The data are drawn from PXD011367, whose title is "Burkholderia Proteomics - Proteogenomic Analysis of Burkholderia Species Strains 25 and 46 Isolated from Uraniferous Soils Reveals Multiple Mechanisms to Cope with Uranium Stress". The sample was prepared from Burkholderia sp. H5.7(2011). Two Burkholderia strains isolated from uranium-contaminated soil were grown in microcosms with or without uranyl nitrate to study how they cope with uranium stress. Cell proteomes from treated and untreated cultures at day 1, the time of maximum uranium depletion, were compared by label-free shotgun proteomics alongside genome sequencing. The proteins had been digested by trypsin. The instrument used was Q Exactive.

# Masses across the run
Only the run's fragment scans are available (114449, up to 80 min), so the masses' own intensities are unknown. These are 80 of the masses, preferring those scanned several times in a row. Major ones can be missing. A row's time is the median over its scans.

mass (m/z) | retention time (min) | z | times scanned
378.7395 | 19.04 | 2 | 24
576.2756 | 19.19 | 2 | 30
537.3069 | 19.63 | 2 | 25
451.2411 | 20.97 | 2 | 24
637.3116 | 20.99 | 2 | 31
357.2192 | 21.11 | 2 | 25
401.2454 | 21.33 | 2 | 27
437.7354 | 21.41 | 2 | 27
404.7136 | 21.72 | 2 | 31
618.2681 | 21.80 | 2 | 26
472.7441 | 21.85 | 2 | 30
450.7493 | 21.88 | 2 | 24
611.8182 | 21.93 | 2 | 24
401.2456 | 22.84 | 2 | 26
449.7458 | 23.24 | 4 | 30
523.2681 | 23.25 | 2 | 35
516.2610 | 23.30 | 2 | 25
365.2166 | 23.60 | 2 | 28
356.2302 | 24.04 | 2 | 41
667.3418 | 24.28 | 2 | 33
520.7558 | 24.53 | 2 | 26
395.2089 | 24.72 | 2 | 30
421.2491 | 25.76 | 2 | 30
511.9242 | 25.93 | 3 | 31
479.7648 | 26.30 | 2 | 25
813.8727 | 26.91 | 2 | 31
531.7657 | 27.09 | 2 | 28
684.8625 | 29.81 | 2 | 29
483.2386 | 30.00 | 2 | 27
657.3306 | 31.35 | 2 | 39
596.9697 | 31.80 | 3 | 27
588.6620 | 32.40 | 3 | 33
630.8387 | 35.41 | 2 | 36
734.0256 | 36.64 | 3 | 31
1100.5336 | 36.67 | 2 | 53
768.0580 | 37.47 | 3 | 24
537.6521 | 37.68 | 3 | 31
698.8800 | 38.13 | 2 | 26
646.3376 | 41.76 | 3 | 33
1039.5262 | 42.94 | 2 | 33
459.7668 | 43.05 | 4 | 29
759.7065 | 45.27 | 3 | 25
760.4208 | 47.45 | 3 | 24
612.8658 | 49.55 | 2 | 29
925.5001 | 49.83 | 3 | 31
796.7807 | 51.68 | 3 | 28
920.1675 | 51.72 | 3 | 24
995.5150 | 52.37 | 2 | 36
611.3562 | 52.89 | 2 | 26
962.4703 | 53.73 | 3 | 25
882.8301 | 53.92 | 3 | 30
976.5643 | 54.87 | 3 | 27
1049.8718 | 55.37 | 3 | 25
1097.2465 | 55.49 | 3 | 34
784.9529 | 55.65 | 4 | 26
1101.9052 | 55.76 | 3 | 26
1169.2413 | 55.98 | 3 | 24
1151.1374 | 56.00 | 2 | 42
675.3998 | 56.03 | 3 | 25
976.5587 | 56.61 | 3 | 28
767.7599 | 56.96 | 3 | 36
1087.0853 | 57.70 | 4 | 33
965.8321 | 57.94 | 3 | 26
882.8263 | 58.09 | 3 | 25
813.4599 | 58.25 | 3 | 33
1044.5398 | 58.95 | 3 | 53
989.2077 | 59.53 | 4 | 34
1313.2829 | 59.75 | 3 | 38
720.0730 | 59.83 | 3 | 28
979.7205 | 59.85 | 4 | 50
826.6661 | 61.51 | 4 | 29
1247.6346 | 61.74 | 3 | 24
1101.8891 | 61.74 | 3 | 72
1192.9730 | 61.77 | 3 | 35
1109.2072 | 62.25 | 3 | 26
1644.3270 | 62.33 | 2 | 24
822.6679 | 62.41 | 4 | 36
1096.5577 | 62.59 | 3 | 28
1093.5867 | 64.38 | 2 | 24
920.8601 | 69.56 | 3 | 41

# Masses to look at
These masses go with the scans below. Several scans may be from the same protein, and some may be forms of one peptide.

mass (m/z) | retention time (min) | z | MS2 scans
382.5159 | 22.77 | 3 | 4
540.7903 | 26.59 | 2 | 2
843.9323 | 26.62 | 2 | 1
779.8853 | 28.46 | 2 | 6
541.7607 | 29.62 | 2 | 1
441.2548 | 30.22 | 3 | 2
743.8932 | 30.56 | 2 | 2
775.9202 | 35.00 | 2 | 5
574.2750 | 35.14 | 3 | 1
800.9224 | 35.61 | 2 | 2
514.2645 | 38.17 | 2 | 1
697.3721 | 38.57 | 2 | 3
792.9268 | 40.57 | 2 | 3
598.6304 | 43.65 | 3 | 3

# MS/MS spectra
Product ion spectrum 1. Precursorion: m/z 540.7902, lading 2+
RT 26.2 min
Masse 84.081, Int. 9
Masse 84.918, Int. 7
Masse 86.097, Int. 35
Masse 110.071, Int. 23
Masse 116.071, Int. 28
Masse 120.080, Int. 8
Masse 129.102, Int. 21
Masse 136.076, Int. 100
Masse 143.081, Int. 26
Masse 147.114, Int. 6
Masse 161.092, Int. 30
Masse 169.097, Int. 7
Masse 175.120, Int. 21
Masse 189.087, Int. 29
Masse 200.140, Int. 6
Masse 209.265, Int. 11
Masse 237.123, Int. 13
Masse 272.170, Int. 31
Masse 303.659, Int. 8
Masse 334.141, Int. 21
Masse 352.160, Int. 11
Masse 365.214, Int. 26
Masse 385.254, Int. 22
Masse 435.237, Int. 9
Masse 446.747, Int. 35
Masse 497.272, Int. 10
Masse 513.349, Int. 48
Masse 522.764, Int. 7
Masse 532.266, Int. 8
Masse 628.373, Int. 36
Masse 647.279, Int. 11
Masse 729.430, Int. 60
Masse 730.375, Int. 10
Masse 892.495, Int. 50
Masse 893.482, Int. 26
Annotation: y1 +R at 175.120; y2 +P at 272.170; y3 +L at 385.254; y4 +K at 513.349; y5 +D at 628.373; y6 +T at 729.430; y6²⁺ at 365.214; y7 +Y at 892.495; y7²⁺ at 446.747; y8²⁺ +T at 497.272; b2 +ST at 189.087; b3-H2O at 334.141; a2 at 161.092; precursor-NH3²⁺ at 532.266; imm(K-NH3) at 84.081; imm(L/I) at 86.097; imm(Y) at 136.076
Peptide candidates:
* STYTDKLPR [high, 99%]
Protein: DNA polymerase I (polA, A0AAW3MN01, Burkholderia ubonensis)

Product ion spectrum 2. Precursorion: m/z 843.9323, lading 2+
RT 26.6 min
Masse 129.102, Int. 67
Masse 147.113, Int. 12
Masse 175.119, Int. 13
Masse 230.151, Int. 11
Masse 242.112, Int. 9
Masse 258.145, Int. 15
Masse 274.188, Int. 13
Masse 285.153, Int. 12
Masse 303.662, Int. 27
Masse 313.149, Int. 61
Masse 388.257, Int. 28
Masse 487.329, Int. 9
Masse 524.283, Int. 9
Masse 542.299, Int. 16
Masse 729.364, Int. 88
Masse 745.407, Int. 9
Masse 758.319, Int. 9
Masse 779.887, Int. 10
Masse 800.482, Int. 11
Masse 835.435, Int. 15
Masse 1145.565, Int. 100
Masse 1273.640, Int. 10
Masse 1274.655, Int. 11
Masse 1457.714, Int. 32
Annotation: y1 +K at 147.113; y3 +LQ at 388.257; y4 +V at 487.329; y6 +EE at 745.407; y10 at 1145.565; y12 +GA at 1273.640; y14 +PS at 1457.714; y14²⁺ at 729.364; y15²⁺ +T at 779.887; b2 +KT at 230.151; b6 at 542.299; y1-H2O at 129.102; y2-NH3 at 258.145; b6-H2O at 524.283; int(PSG) at 242.112
Peptide candidates:
* KTPSGAPSTDEEVLQK [high, 99%]
Protein: DNA polymerase I (polA, A0AAW3MN01, Burkholderia ubonensis)

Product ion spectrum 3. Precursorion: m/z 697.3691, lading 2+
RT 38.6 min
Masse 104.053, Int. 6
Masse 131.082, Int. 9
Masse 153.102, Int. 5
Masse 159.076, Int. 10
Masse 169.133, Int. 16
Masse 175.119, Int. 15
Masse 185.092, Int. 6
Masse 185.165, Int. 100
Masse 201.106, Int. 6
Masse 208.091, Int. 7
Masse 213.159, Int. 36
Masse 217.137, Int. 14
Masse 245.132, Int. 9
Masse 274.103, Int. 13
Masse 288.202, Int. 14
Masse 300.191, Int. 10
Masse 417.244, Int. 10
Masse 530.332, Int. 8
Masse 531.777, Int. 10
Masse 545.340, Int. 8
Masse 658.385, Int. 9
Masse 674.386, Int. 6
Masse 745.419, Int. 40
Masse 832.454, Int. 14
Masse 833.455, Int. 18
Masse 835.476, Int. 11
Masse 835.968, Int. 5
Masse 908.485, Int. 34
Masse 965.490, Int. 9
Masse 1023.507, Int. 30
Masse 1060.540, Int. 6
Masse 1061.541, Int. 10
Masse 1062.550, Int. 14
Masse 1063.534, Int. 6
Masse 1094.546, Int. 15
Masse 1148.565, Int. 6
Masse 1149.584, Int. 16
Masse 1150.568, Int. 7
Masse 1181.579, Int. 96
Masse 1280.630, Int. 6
Annotation: y1 +R at 175.119; y2 +L at 288.202; y3 +E at 417.244; y4 +I at 530.332; y5 +Q at 658.385; y6 +S at 745.419; y7 +Y at 908.485; y8 +D at 1023.507; y9 +A at 1094.546; y10 +S at 1181.579; b2 +IV at 213.159; b3 +S at 300.191; a2 at 185.165; int(SA-CO) at 131.082; int(SA) at 159.076; int(SAD) at 274.103
Peptide candidates:
* IVSADYSQIELR [high, 99%]
Protein: DNA polymerase I (polA, A0AAW3MN01, Burkholderia ubonensis)
Looks chimeric with: LMSPMSAEATVVR (2+), giving b2 at 245.132; y5 at 545.340; y6 at 674.386; y8 at 832.454; y10 at 1060.540

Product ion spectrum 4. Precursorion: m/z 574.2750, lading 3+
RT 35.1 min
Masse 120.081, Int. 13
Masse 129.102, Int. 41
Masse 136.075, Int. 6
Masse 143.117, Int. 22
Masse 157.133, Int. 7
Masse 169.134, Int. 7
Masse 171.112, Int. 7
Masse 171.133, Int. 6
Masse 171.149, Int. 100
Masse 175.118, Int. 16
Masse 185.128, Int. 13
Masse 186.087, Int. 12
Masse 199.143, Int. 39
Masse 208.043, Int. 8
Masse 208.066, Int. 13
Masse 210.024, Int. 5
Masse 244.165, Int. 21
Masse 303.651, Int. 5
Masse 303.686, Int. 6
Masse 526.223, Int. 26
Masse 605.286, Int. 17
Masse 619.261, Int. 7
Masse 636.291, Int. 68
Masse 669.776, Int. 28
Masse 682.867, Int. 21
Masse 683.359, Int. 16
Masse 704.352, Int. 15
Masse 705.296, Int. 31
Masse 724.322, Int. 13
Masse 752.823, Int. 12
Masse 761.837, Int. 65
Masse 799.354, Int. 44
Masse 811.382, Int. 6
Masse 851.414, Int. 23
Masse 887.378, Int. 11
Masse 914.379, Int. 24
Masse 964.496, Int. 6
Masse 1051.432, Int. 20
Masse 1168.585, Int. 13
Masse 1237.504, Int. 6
Annotation: y1 +R at 175.118; y5 at 636.291; y6 +Y at 799.354; y7 +D at 914.379; y8 +H at 1051.432; y8²⁺ at 526.223; y10 +GE at 1237.504; y10²⁺ at 619.261; y11²⁺ +T at 669.776; y12²⁺ +A at 705.296; y13²⁺ +L at 761.837; b2 +VV at 199.143; a2 at 171.149; int(LA-CO) at 157.133; int(LA) at 185.128; imm(F) at 120.081; imm(Y) at 136.075
Peptide candidates:
* VVLATGEHDYPGFC(+57.02)R [high, 99%]
Protein: HIT family protein (C5615_17100, A0A2S8IQW6, Burkholderia cepacia)

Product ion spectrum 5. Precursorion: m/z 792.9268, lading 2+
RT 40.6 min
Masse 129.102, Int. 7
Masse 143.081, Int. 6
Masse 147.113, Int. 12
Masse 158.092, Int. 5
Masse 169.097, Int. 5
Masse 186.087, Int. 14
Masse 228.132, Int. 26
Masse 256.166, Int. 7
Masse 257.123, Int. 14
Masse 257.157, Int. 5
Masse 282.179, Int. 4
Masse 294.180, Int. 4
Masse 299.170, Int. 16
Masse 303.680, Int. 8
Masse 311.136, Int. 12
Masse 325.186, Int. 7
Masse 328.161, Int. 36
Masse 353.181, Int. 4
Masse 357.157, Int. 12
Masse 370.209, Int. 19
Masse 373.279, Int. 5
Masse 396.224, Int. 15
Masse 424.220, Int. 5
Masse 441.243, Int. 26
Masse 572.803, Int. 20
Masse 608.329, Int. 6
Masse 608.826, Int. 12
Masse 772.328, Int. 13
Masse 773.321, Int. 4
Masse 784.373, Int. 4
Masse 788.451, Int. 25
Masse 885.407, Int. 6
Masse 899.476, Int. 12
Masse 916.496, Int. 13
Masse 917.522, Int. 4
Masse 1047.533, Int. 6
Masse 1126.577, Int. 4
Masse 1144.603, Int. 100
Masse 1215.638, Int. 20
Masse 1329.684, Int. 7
Annotation: y1 +K at 147.113; y3 +LI at 373.279; y8 at 788.451; y9 +Q at 916.496; y10 +M at 1047.533; y11 +P at 1144.603; y11²⁺ at 572.803; y12 +A at 1215.638; y12²⁺ at 608.329; y13 +N at 1329.684; b2 +AA at 143.081; b3 +I at 256.166; b4 +N at 370.209; b5 +A at 441.243; y1-H2O at 129.102; y9-NH3 at 899.476; y11-H2O at 1126.577; b4-NH3 at 353.181; b5-NH3 at 424.220; int(NA-CO) at 158.092; int(AP) at 169.097; int(NA) at 186.087; int(IN) at 228.132; int(AIN) at 299.170; int(PMQ) at 357.157; int(INAP) at 396.224
Peptide candidates:
* AAINAPMQGTAADLIK [high, 99%]
Protein: DNA polymerase I (polA, A0AAW3MN01, Burkholderia ubonensis)

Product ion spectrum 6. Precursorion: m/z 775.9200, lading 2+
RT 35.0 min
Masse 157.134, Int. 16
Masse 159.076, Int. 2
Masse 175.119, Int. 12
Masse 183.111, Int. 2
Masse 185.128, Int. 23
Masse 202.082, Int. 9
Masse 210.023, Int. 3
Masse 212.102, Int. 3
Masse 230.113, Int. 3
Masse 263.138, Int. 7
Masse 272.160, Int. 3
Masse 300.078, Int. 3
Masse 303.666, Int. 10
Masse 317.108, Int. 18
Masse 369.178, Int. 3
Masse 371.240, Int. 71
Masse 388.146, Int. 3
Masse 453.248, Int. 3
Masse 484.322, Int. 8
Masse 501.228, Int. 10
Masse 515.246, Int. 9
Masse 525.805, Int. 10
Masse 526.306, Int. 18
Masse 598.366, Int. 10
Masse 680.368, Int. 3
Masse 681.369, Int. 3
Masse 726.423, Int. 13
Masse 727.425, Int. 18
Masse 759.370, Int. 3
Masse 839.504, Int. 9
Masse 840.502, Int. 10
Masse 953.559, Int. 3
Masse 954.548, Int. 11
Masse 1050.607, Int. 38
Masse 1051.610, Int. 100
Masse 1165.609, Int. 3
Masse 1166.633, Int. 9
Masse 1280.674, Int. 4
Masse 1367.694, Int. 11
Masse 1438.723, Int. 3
Annotation: y1 +R at 175.119; y3 +PV at 371.240; y4 +I at 484.322; y5 +N at 598.366; y6 +Q at 726.423; y7 +L at 839.504; y8 +N at 953.559; y9 +P at 1050.607; y9²⁺ at 525.805; b2 +LA at 185.128; b3 +S at 272.160; b5 +ND at 501.228; b4-NH3 at 369.178; a2 at 157.134; int(AS) at 159.076; int(SN) at 202.082; int(PN) at 212.102; int(SND) at 317.108; int(ASND) at 388.146; int(PNLQ) at 453.248; int(PNLQNI) at 680.368
Peptide candidates:
* LASNDPNLQNIPVR [high, 99%]
Protein: DNA polymerase I (polA, A0AAW3MN01, Burkholderia ubonensis)

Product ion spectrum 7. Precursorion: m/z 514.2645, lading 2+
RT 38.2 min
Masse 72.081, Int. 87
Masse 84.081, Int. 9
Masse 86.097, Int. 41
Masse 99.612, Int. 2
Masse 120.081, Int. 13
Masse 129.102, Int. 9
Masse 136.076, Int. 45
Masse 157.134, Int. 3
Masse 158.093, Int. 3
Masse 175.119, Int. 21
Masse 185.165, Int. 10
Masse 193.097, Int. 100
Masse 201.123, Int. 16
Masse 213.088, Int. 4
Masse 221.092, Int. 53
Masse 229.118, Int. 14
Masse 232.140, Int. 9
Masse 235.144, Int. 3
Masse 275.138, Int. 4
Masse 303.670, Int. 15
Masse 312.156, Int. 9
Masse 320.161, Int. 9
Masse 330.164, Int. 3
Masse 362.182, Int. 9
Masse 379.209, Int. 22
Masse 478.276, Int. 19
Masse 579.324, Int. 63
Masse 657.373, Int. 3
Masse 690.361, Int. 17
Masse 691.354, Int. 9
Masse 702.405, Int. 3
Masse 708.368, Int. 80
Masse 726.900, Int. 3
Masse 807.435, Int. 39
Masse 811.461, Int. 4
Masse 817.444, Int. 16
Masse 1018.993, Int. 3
Annotation: y1 +R at 175.119; y2 +G at 232.140; y3 +F at 379.209; y4 +V at 478.276; y5 +T at 579.324; y6 +E at 708.368; y7 +V at 807.435; b2 +GY at 221.092; b3 +V at 320.161; y1-NH3 at 158.093; y3-NH3 at 362.182; y6-H2O at 690.361; a2 at 193.097; int(TV) at 201.123; int(VE) at 229.118; int(VET-H2O) at 312.156; int(VET) at 330.164; imm(V) at 72.081; imm(F) at 120.081; imm(Y) at 136.076
Peptide candidates:
* GYVETVFGR [high, 99%]
Protein: DNA polymerase I (polA, A0AAW3MN01, Burkholderia ubonensis)

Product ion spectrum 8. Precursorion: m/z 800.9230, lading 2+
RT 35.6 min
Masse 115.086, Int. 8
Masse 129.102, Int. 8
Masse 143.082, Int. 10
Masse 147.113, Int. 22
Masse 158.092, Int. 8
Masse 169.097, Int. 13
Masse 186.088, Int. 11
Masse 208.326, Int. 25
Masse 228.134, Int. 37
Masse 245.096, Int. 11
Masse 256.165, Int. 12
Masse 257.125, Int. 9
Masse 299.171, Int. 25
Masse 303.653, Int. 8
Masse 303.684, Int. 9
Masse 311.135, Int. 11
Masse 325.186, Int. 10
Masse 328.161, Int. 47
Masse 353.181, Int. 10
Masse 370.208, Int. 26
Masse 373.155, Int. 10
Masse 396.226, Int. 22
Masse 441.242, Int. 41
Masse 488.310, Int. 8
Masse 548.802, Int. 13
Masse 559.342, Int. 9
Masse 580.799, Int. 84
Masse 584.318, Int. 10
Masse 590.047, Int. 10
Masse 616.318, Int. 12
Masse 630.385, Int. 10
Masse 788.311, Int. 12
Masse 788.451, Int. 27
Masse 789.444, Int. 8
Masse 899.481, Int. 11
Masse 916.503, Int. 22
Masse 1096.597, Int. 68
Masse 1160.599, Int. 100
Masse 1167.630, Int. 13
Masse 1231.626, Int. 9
Against scan 5, the neutral mass is about 15.99 Da heavier. Shared peaks include scan 5's b2, b3, b4, b5, y1, y8 and y9. Moved by the same mass, divided by the ion's charge: scan 5's y11 to 1160.599, y11²⁺ to 580.799, y12 to 1231.626, y12²⁺ to 616.318.
Annotation: y1 +K at 147.113; y4 +DLI at 488.310; y5 +A at 559.342; y6 +A at 630.385; y8 +GT at 788.451; y9 +Q at 916.503; y11 +PM(+15.99) at 1160.599; y11²⁺ at 580.799; y12 +A at 1231.626; y12²⁺ at 616.318; b2 +AA at 143.082; b3 +I at 256.165; b4 +N at 370.208; b5 +A at 441.242; y1-H2O at 129.102; y9-NH3 at 899.481; y11-CH4SO at 1096.597; y11-CH4SO²⁺ at 548.802; y12-CH4SO at 1167.630; y12-CH4SO²⁺ at 584.318; b4-NH3 at 353.181; a2 at 115.086; int(NA-CO) at 158.092; int(AP) at 169.097; int(NA) at 186.088; int(IN) at 228.134; int(PM(+15.99)) at 245.096; int(AIN) at 299.171; int(PM(+15.99)Q) at 373.155; int(INAP) at 396.226
Peptide candidates:
* AAINAPM(+15.99)QGTAADLIK [high, 99%]
Protein: DNA polymerase I (polA, A0AAW3MN01, Burkholderia ubonensis)

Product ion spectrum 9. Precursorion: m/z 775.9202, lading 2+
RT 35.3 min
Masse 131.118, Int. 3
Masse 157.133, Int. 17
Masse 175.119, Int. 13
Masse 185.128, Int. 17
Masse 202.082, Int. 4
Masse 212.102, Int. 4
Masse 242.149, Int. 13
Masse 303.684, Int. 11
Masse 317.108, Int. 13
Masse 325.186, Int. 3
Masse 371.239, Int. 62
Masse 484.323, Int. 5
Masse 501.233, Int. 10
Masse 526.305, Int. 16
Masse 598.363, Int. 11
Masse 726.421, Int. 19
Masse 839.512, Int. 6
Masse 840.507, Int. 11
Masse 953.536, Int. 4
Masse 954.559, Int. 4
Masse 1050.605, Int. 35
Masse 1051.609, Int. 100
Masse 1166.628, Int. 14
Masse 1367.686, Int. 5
The same precursor as scan 6 and at about the same time. Recurring here: that scan's b5, y1, y3, y4, y5, y6, y7 and y9.
Annotation: y1 +R at 175.119; y3 +PV at 371.239; y4 +I at 484.323; y5 +N at 598.363; y6 +Q at 726.421; y7 +L at 839.512; y8 +N at 953.536; y9 +P at 1050.605; b2 +LA at 185.128; b5 +SND at 501.233; a2 at 157.133; int(SN) at 202.082; int(PN) at 212.102; int(LQ) at 242.149; int(SND) at 317.108; int(PNL) at 325.186
Peptide candidates:
* LASNDPNLQNIPVR [high, 99%]
Protein: DNA polymerase I (polA, A0AAW3MN01, Burkholderia ubonensis)

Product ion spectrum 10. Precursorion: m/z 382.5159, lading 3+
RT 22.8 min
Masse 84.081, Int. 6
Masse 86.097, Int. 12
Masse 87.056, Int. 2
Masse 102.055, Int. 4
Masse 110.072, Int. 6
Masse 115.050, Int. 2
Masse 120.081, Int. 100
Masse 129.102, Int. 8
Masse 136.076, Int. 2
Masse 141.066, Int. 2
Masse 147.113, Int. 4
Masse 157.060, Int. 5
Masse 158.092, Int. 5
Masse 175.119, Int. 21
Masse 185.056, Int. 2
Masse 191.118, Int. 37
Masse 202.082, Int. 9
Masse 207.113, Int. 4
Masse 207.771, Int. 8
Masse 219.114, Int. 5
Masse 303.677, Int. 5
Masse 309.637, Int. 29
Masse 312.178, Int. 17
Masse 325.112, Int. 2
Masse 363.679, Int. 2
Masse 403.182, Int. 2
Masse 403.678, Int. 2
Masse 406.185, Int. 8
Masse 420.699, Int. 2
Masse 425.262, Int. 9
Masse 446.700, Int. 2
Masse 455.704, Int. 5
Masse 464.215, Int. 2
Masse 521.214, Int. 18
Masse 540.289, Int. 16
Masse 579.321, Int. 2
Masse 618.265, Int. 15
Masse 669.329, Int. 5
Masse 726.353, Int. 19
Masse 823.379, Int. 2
Annotation: y1 +R at 175.119; y2 +H at 312.178; y3 +I at 425.262; y4 +D at 540.289; y5 +E at 669.329; y6 +G at 726.353; y6²⁺ at 363.679; y7²⁺ +N at 420.699; y8²⁺ +S at 464.215; b2 +AF at 219.114; y1-NH3 at 158.092; y7-NH3 at 823.379; y8-NH3²⁺ at 455.704; a2 at 191.118; int(SN) at 202.082; imm(L/I) at 86.097; imm(N) at 87.056; imm(E) at 102.055; imm(H) at 110.072; imm(F) at 120.081
Peptide candidates:
* AFSNGEDIHR [high, 99%]
Protein: DNA polymerase I (polA, A0AAW3MN01, Burkholderia ubonensis)

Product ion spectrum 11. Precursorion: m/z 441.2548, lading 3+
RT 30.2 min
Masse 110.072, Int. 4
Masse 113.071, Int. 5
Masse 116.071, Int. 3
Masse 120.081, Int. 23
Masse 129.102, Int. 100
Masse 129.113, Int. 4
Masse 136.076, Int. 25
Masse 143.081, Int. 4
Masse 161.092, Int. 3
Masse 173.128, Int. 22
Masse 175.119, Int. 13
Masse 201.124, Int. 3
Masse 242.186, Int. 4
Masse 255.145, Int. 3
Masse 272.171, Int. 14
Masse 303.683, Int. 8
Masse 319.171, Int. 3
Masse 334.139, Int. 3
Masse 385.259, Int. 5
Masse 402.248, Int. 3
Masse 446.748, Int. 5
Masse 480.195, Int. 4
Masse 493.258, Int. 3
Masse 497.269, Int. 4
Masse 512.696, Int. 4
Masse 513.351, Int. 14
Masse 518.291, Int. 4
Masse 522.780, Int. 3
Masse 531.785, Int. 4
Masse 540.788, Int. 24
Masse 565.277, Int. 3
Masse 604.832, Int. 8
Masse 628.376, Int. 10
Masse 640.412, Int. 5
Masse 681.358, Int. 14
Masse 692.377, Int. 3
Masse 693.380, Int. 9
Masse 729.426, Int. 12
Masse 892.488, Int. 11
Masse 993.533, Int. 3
Relative to scan 1, this peptide measures about 241.18 Da heavier. Recurring here: that scan's y2, y3, y4, y5, y6, y7, y7²⁺ and y8²⁺.
Annotation: y1 +R at 175.119; y2 +P at 272.171; y3 +L at 385.259; y4 +K at 513.351; y5 +D at 628.376; y6 +T at 729.426; y7 +Y at 892.488; y7²⁺ at 446.748; y8 +T at 993.533; y8²⁺ at 497.269; y9²⁺ +S at 540.788; y10²⁺ +K at 604.832; b2 +LK at 242.186; y2-NH3 at 255.145; y9-H2O²⁺ at 531.785; imm(R) at 129.113; imm(Y) at 136.076
Peptide candidates:
* LKSTYTDKLPR [high, 99%]
Protein: DNA polymerase I (polA, A0AAW3MN01, Burkholderia ubonensis)

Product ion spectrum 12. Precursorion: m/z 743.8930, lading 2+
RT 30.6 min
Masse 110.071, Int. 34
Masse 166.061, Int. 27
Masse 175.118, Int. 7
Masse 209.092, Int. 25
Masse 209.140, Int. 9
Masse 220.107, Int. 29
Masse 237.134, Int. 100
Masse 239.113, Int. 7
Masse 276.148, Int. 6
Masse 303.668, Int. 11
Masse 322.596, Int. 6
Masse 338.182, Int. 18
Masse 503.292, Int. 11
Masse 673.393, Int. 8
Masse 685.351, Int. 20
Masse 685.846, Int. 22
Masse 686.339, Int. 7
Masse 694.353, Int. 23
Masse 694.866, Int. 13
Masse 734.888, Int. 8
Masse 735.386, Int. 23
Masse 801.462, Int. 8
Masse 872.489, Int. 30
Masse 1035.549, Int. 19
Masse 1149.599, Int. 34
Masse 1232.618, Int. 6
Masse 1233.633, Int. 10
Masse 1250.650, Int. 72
Annotation: y1 +R at 175.118; y5 at 503.292; y7 +AV at 673.393; y8 +Q at 801.462; y9 +A at 872.489; y10 +Y at 1035.549; y11 +N at 1149.599; y12 +T at 1250.650; y13²⁺ +H at 694.353; b2 +VH at 237.134; b3 +T at 338.182; b6 +NYA at 686.339; y12-H2O at 1232.618; y12-NH3 at 1233.633; y13-H2O²⁺ at 685.351; y13-NH3²⁺ at 685.846; a2 at 209.140; precursor-H2O²⁺ at 734.888; precursor-NH3²⁺ at 735.386; int(HT) at 239.113; imm(H) at 110.071
Peptide candidates:
* VHTNYAQAVAVTGR [high, 99%]
Protein: DNA polymerase I (polA, A0AAW3MN01, Burkholderia ubonensis)

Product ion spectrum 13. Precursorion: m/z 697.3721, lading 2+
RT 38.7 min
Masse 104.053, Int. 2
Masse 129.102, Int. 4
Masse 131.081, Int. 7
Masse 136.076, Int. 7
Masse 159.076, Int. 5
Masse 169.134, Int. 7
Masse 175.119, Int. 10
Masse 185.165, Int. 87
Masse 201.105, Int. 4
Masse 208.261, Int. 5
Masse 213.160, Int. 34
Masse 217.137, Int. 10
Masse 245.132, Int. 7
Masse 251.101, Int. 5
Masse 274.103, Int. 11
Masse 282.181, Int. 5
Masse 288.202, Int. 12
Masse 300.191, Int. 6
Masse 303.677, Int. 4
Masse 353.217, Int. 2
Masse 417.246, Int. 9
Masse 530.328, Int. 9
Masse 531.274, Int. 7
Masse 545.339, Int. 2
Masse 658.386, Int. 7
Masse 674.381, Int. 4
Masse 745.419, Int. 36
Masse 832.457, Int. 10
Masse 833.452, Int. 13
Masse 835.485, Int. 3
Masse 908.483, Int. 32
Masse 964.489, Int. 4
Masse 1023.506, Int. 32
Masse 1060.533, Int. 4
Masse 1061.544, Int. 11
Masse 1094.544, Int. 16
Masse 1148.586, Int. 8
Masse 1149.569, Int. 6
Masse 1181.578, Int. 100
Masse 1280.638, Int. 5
The same precursor as scan 3 and at about the same time. The peaks in common include that scan's y3, y4, y5, y6, y7, y8, y9 and y10.
Annotation: y1 +R at 175.119; y2 +L at 288.202; y3 +E at 417.246; y4 +I at 530.328; y5 +Q at 658.386; y6 +S at 745.419; y7 +Y at 908.483; y8 +D at 1023.506; y9 +A at 1094.544; y10 +S at 1181.578; y11 +V at 1280.638; b2 +IV at 213.160; b3 +S at 300.191; b3-H2O at 282.181; b4-H2O at 353.217; a2 at 185.165; int(SA-CO) at 131.081; int(SA) at 159.076; int(YS) at 251.101; int(SAD) at 274.103; imm(Y) at 136.076
Peptide candidates:
* IVSADYSQIELR [high, 99%]
Protein: DNA polymerase I (polA, A0AAW3MN01, Burkholderia ubonensis)

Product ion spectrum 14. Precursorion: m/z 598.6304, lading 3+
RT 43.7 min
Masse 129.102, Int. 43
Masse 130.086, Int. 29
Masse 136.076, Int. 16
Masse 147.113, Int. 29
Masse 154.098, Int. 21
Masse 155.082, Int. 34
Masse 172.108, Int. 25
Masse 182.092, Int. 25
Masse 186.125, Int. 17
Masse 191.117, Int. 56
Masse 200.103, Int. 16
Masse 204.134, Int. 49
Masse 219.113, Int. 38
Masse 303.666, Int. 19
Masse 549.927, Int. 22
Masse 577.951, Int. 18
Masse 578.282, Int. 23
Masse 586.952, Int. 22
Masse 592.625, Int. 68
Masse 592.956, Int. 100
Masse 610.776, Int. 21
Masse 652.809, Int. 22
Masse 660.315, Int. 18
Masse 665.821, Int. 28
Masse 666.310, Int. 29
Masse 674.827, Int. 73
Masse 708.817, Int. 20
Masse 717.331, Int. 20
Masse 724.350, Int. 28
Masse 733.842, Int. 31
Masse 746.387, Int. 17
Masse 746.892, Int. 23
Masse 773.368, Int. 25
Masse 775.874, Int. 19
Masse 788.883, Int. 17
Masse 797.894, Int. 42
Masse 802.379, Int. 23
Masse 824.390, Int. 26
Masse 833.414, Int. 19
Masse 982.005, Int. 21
Annotation: -
Peptide candidates: unassigned

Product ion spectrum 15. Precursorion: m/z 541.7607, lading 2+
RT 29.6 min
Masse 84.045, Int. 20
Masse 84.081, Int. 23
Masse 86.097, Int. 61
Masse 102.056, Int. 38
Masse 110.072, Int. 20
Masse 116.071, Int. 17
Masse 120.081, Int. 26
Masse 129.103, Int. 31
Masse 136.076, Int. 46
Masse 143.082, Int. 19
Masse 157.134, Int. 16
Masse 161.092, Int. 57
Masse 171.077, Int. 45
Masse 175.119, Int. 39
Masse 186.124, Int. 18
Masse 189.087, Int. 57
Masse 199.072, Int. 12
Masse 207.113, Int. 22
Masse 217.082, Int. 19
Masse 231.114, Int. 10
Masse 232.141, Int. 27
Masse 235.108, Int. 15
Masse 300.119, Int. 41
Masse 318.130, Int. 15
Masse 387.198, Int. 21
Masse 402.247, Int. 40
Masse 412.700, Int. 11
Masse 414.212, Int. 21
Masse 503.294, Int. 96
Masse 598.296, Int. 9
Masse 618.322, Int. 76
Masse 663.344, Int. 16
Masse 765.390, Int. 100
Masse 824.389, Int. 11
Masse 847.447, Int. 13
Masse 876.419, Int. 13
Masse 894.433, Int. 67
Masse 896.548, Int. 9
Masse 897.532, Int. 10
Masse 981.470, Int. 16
Annotation: y1 +R at 175.119; y2 +G at 232.141; y4 +GI at 402.247; y5 +T at 503.294; y6 +D at 618.322; y7 +F at 765.390; y8 +E at 894.433; y9 +S at 981.470; b2 +TS at 189.087; b3 +E at 318.130; y8-H2O at 876.419; b2-H2O at 171.077; b3-H2O at 300.119; a2 at 161.092; int(SE-H2O) at 199.072; int(SE) at 217.082; imm(E-H2O) at 84.045; imm(L/I) at 86.097; imm(E) at 102.056; imm(F) at 120.081
Peptide candidates:
* TSEFDTGIGR [high, 99%]
Protein: Ribosomal RNA large subunit methyltransferase J (rlmJ, A0AAU8UFD2, Burkholderia ubonensis)

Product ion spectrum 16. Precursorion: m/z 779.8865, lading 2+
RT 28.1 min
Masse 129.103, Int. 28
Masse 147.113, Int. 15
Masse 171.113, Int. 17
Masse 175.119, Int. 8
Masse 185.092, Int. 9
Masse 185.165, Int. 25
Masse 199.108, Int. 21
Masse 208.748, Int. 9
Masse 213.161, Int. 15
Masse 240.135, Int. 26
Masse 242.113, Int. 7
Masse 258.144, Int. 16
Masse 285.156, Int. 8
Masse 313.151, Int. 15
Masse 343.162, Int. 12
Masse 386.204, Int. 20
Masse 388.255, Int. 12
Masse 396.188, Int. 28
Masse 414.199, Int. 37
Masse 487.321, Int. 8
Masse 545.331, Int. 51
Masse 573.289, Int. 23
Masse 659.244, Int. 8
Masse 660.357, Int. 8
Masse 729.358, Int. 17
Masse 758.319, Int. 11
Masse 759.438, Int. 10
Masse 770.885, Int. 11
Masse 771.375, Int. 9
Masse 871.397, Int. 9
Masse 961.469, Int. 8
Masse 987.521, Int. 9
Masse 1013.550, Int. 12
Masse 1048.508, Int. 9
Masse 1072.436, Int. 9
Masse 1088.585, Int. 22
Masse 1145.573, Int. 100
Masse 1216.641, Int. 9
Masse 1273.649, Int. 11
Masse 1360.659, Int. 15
Compared with scan 2, this peptide measures about 128.09 Da lighter. Recurring here: that scan's y1, y3, y4, y10, y12 and y14²⁺. Moved by the same mass: that scan's b6 to 414.199 (b5 here).
Annotation: y1 +K at 147.113; y3 +LQ at 388.255; y4 +V at 487.321; y8 at 961.469; y9 +S at 1048.508; y10 +P at 1145.573; y10²⁺ at 573.289; y12 +GA at 1273.649; y13 +S at 1360.659; y14²⁺ +P at 729.358; b2 +TP at 199.108; b4 +SG at 343.162; b5 +A at 414.199; b11 at 1072.436; y1-H2O at 129.103; b5-H2O at 396.188; a2 at 171.113; a3 at 258.144; a5 at 386.204; precursor-H2O²⁺ at 770.885; precursor-NH3²⁺ at 771.375; int(PS) at 185.092; int(PSG) at 242.113; int(PSGA) at 313.151
Peptide candidates:
* TPSGAPSTDEEVLQK [high, 99%]
Protein: DNA polymerase I (polA, A0AAW3MN01, Burkholderia ubonensis)
Looks chimeric with: VIEKTEVVDPTTVK (2+), giving b2 at 213.161; y5 at 545.331; y6 at 660.357; b9 at 1013.550; y10 at 1088.585

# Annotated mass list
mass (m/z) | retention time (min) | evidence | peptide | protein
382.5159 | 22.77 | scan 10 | AFSNGEDIHR | polA
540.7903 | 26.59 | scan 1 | STYTDKLPR | polA
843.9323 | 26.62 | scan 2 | KTPSGAPSTDEEVLQK | polA
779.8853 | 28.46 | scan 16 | TPSGAPSTDEEVLQK | polA
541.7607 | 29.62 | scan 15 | TSEFDTGIGR | rlmJ
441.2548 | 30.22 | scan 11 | LKSTYTDKLPR | polA
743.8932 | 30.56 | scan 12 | VHTNYAQAVAVTGR | polA
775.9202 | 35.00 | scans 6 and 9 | LASNDPNLQNIPVR | polA
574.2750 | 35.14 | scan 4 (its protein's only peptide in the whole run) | VVLATGEHDYPGFC(+57.02)R | HIT family protein (A0A2S8IQW6) (rests on one peptide)
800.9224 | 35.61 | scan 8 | AAINAPM(+15.99)QGTAADLIK | polA
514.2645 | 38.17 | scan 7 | GYVETVFGR | polA
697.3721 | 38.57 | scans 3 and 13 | IVSADYSQIELR | polA
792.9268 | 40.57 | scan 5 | AAINAPMQGTAADLIK | polA
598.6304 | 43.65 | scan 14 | no label | -

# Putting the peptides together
- Scans 1, 2, 3, 5, 6, 7, 8, 9, 10, 11, 12, 13 and 16: 10 peptides of DNA polymerase I (polA, A0AAW3MN01, Burkholderia ubonensis). These scans cover residues 590-605, 625-635, 644-671, 690-701, 715-724, 802-810 and 831-846 of its 917 residues.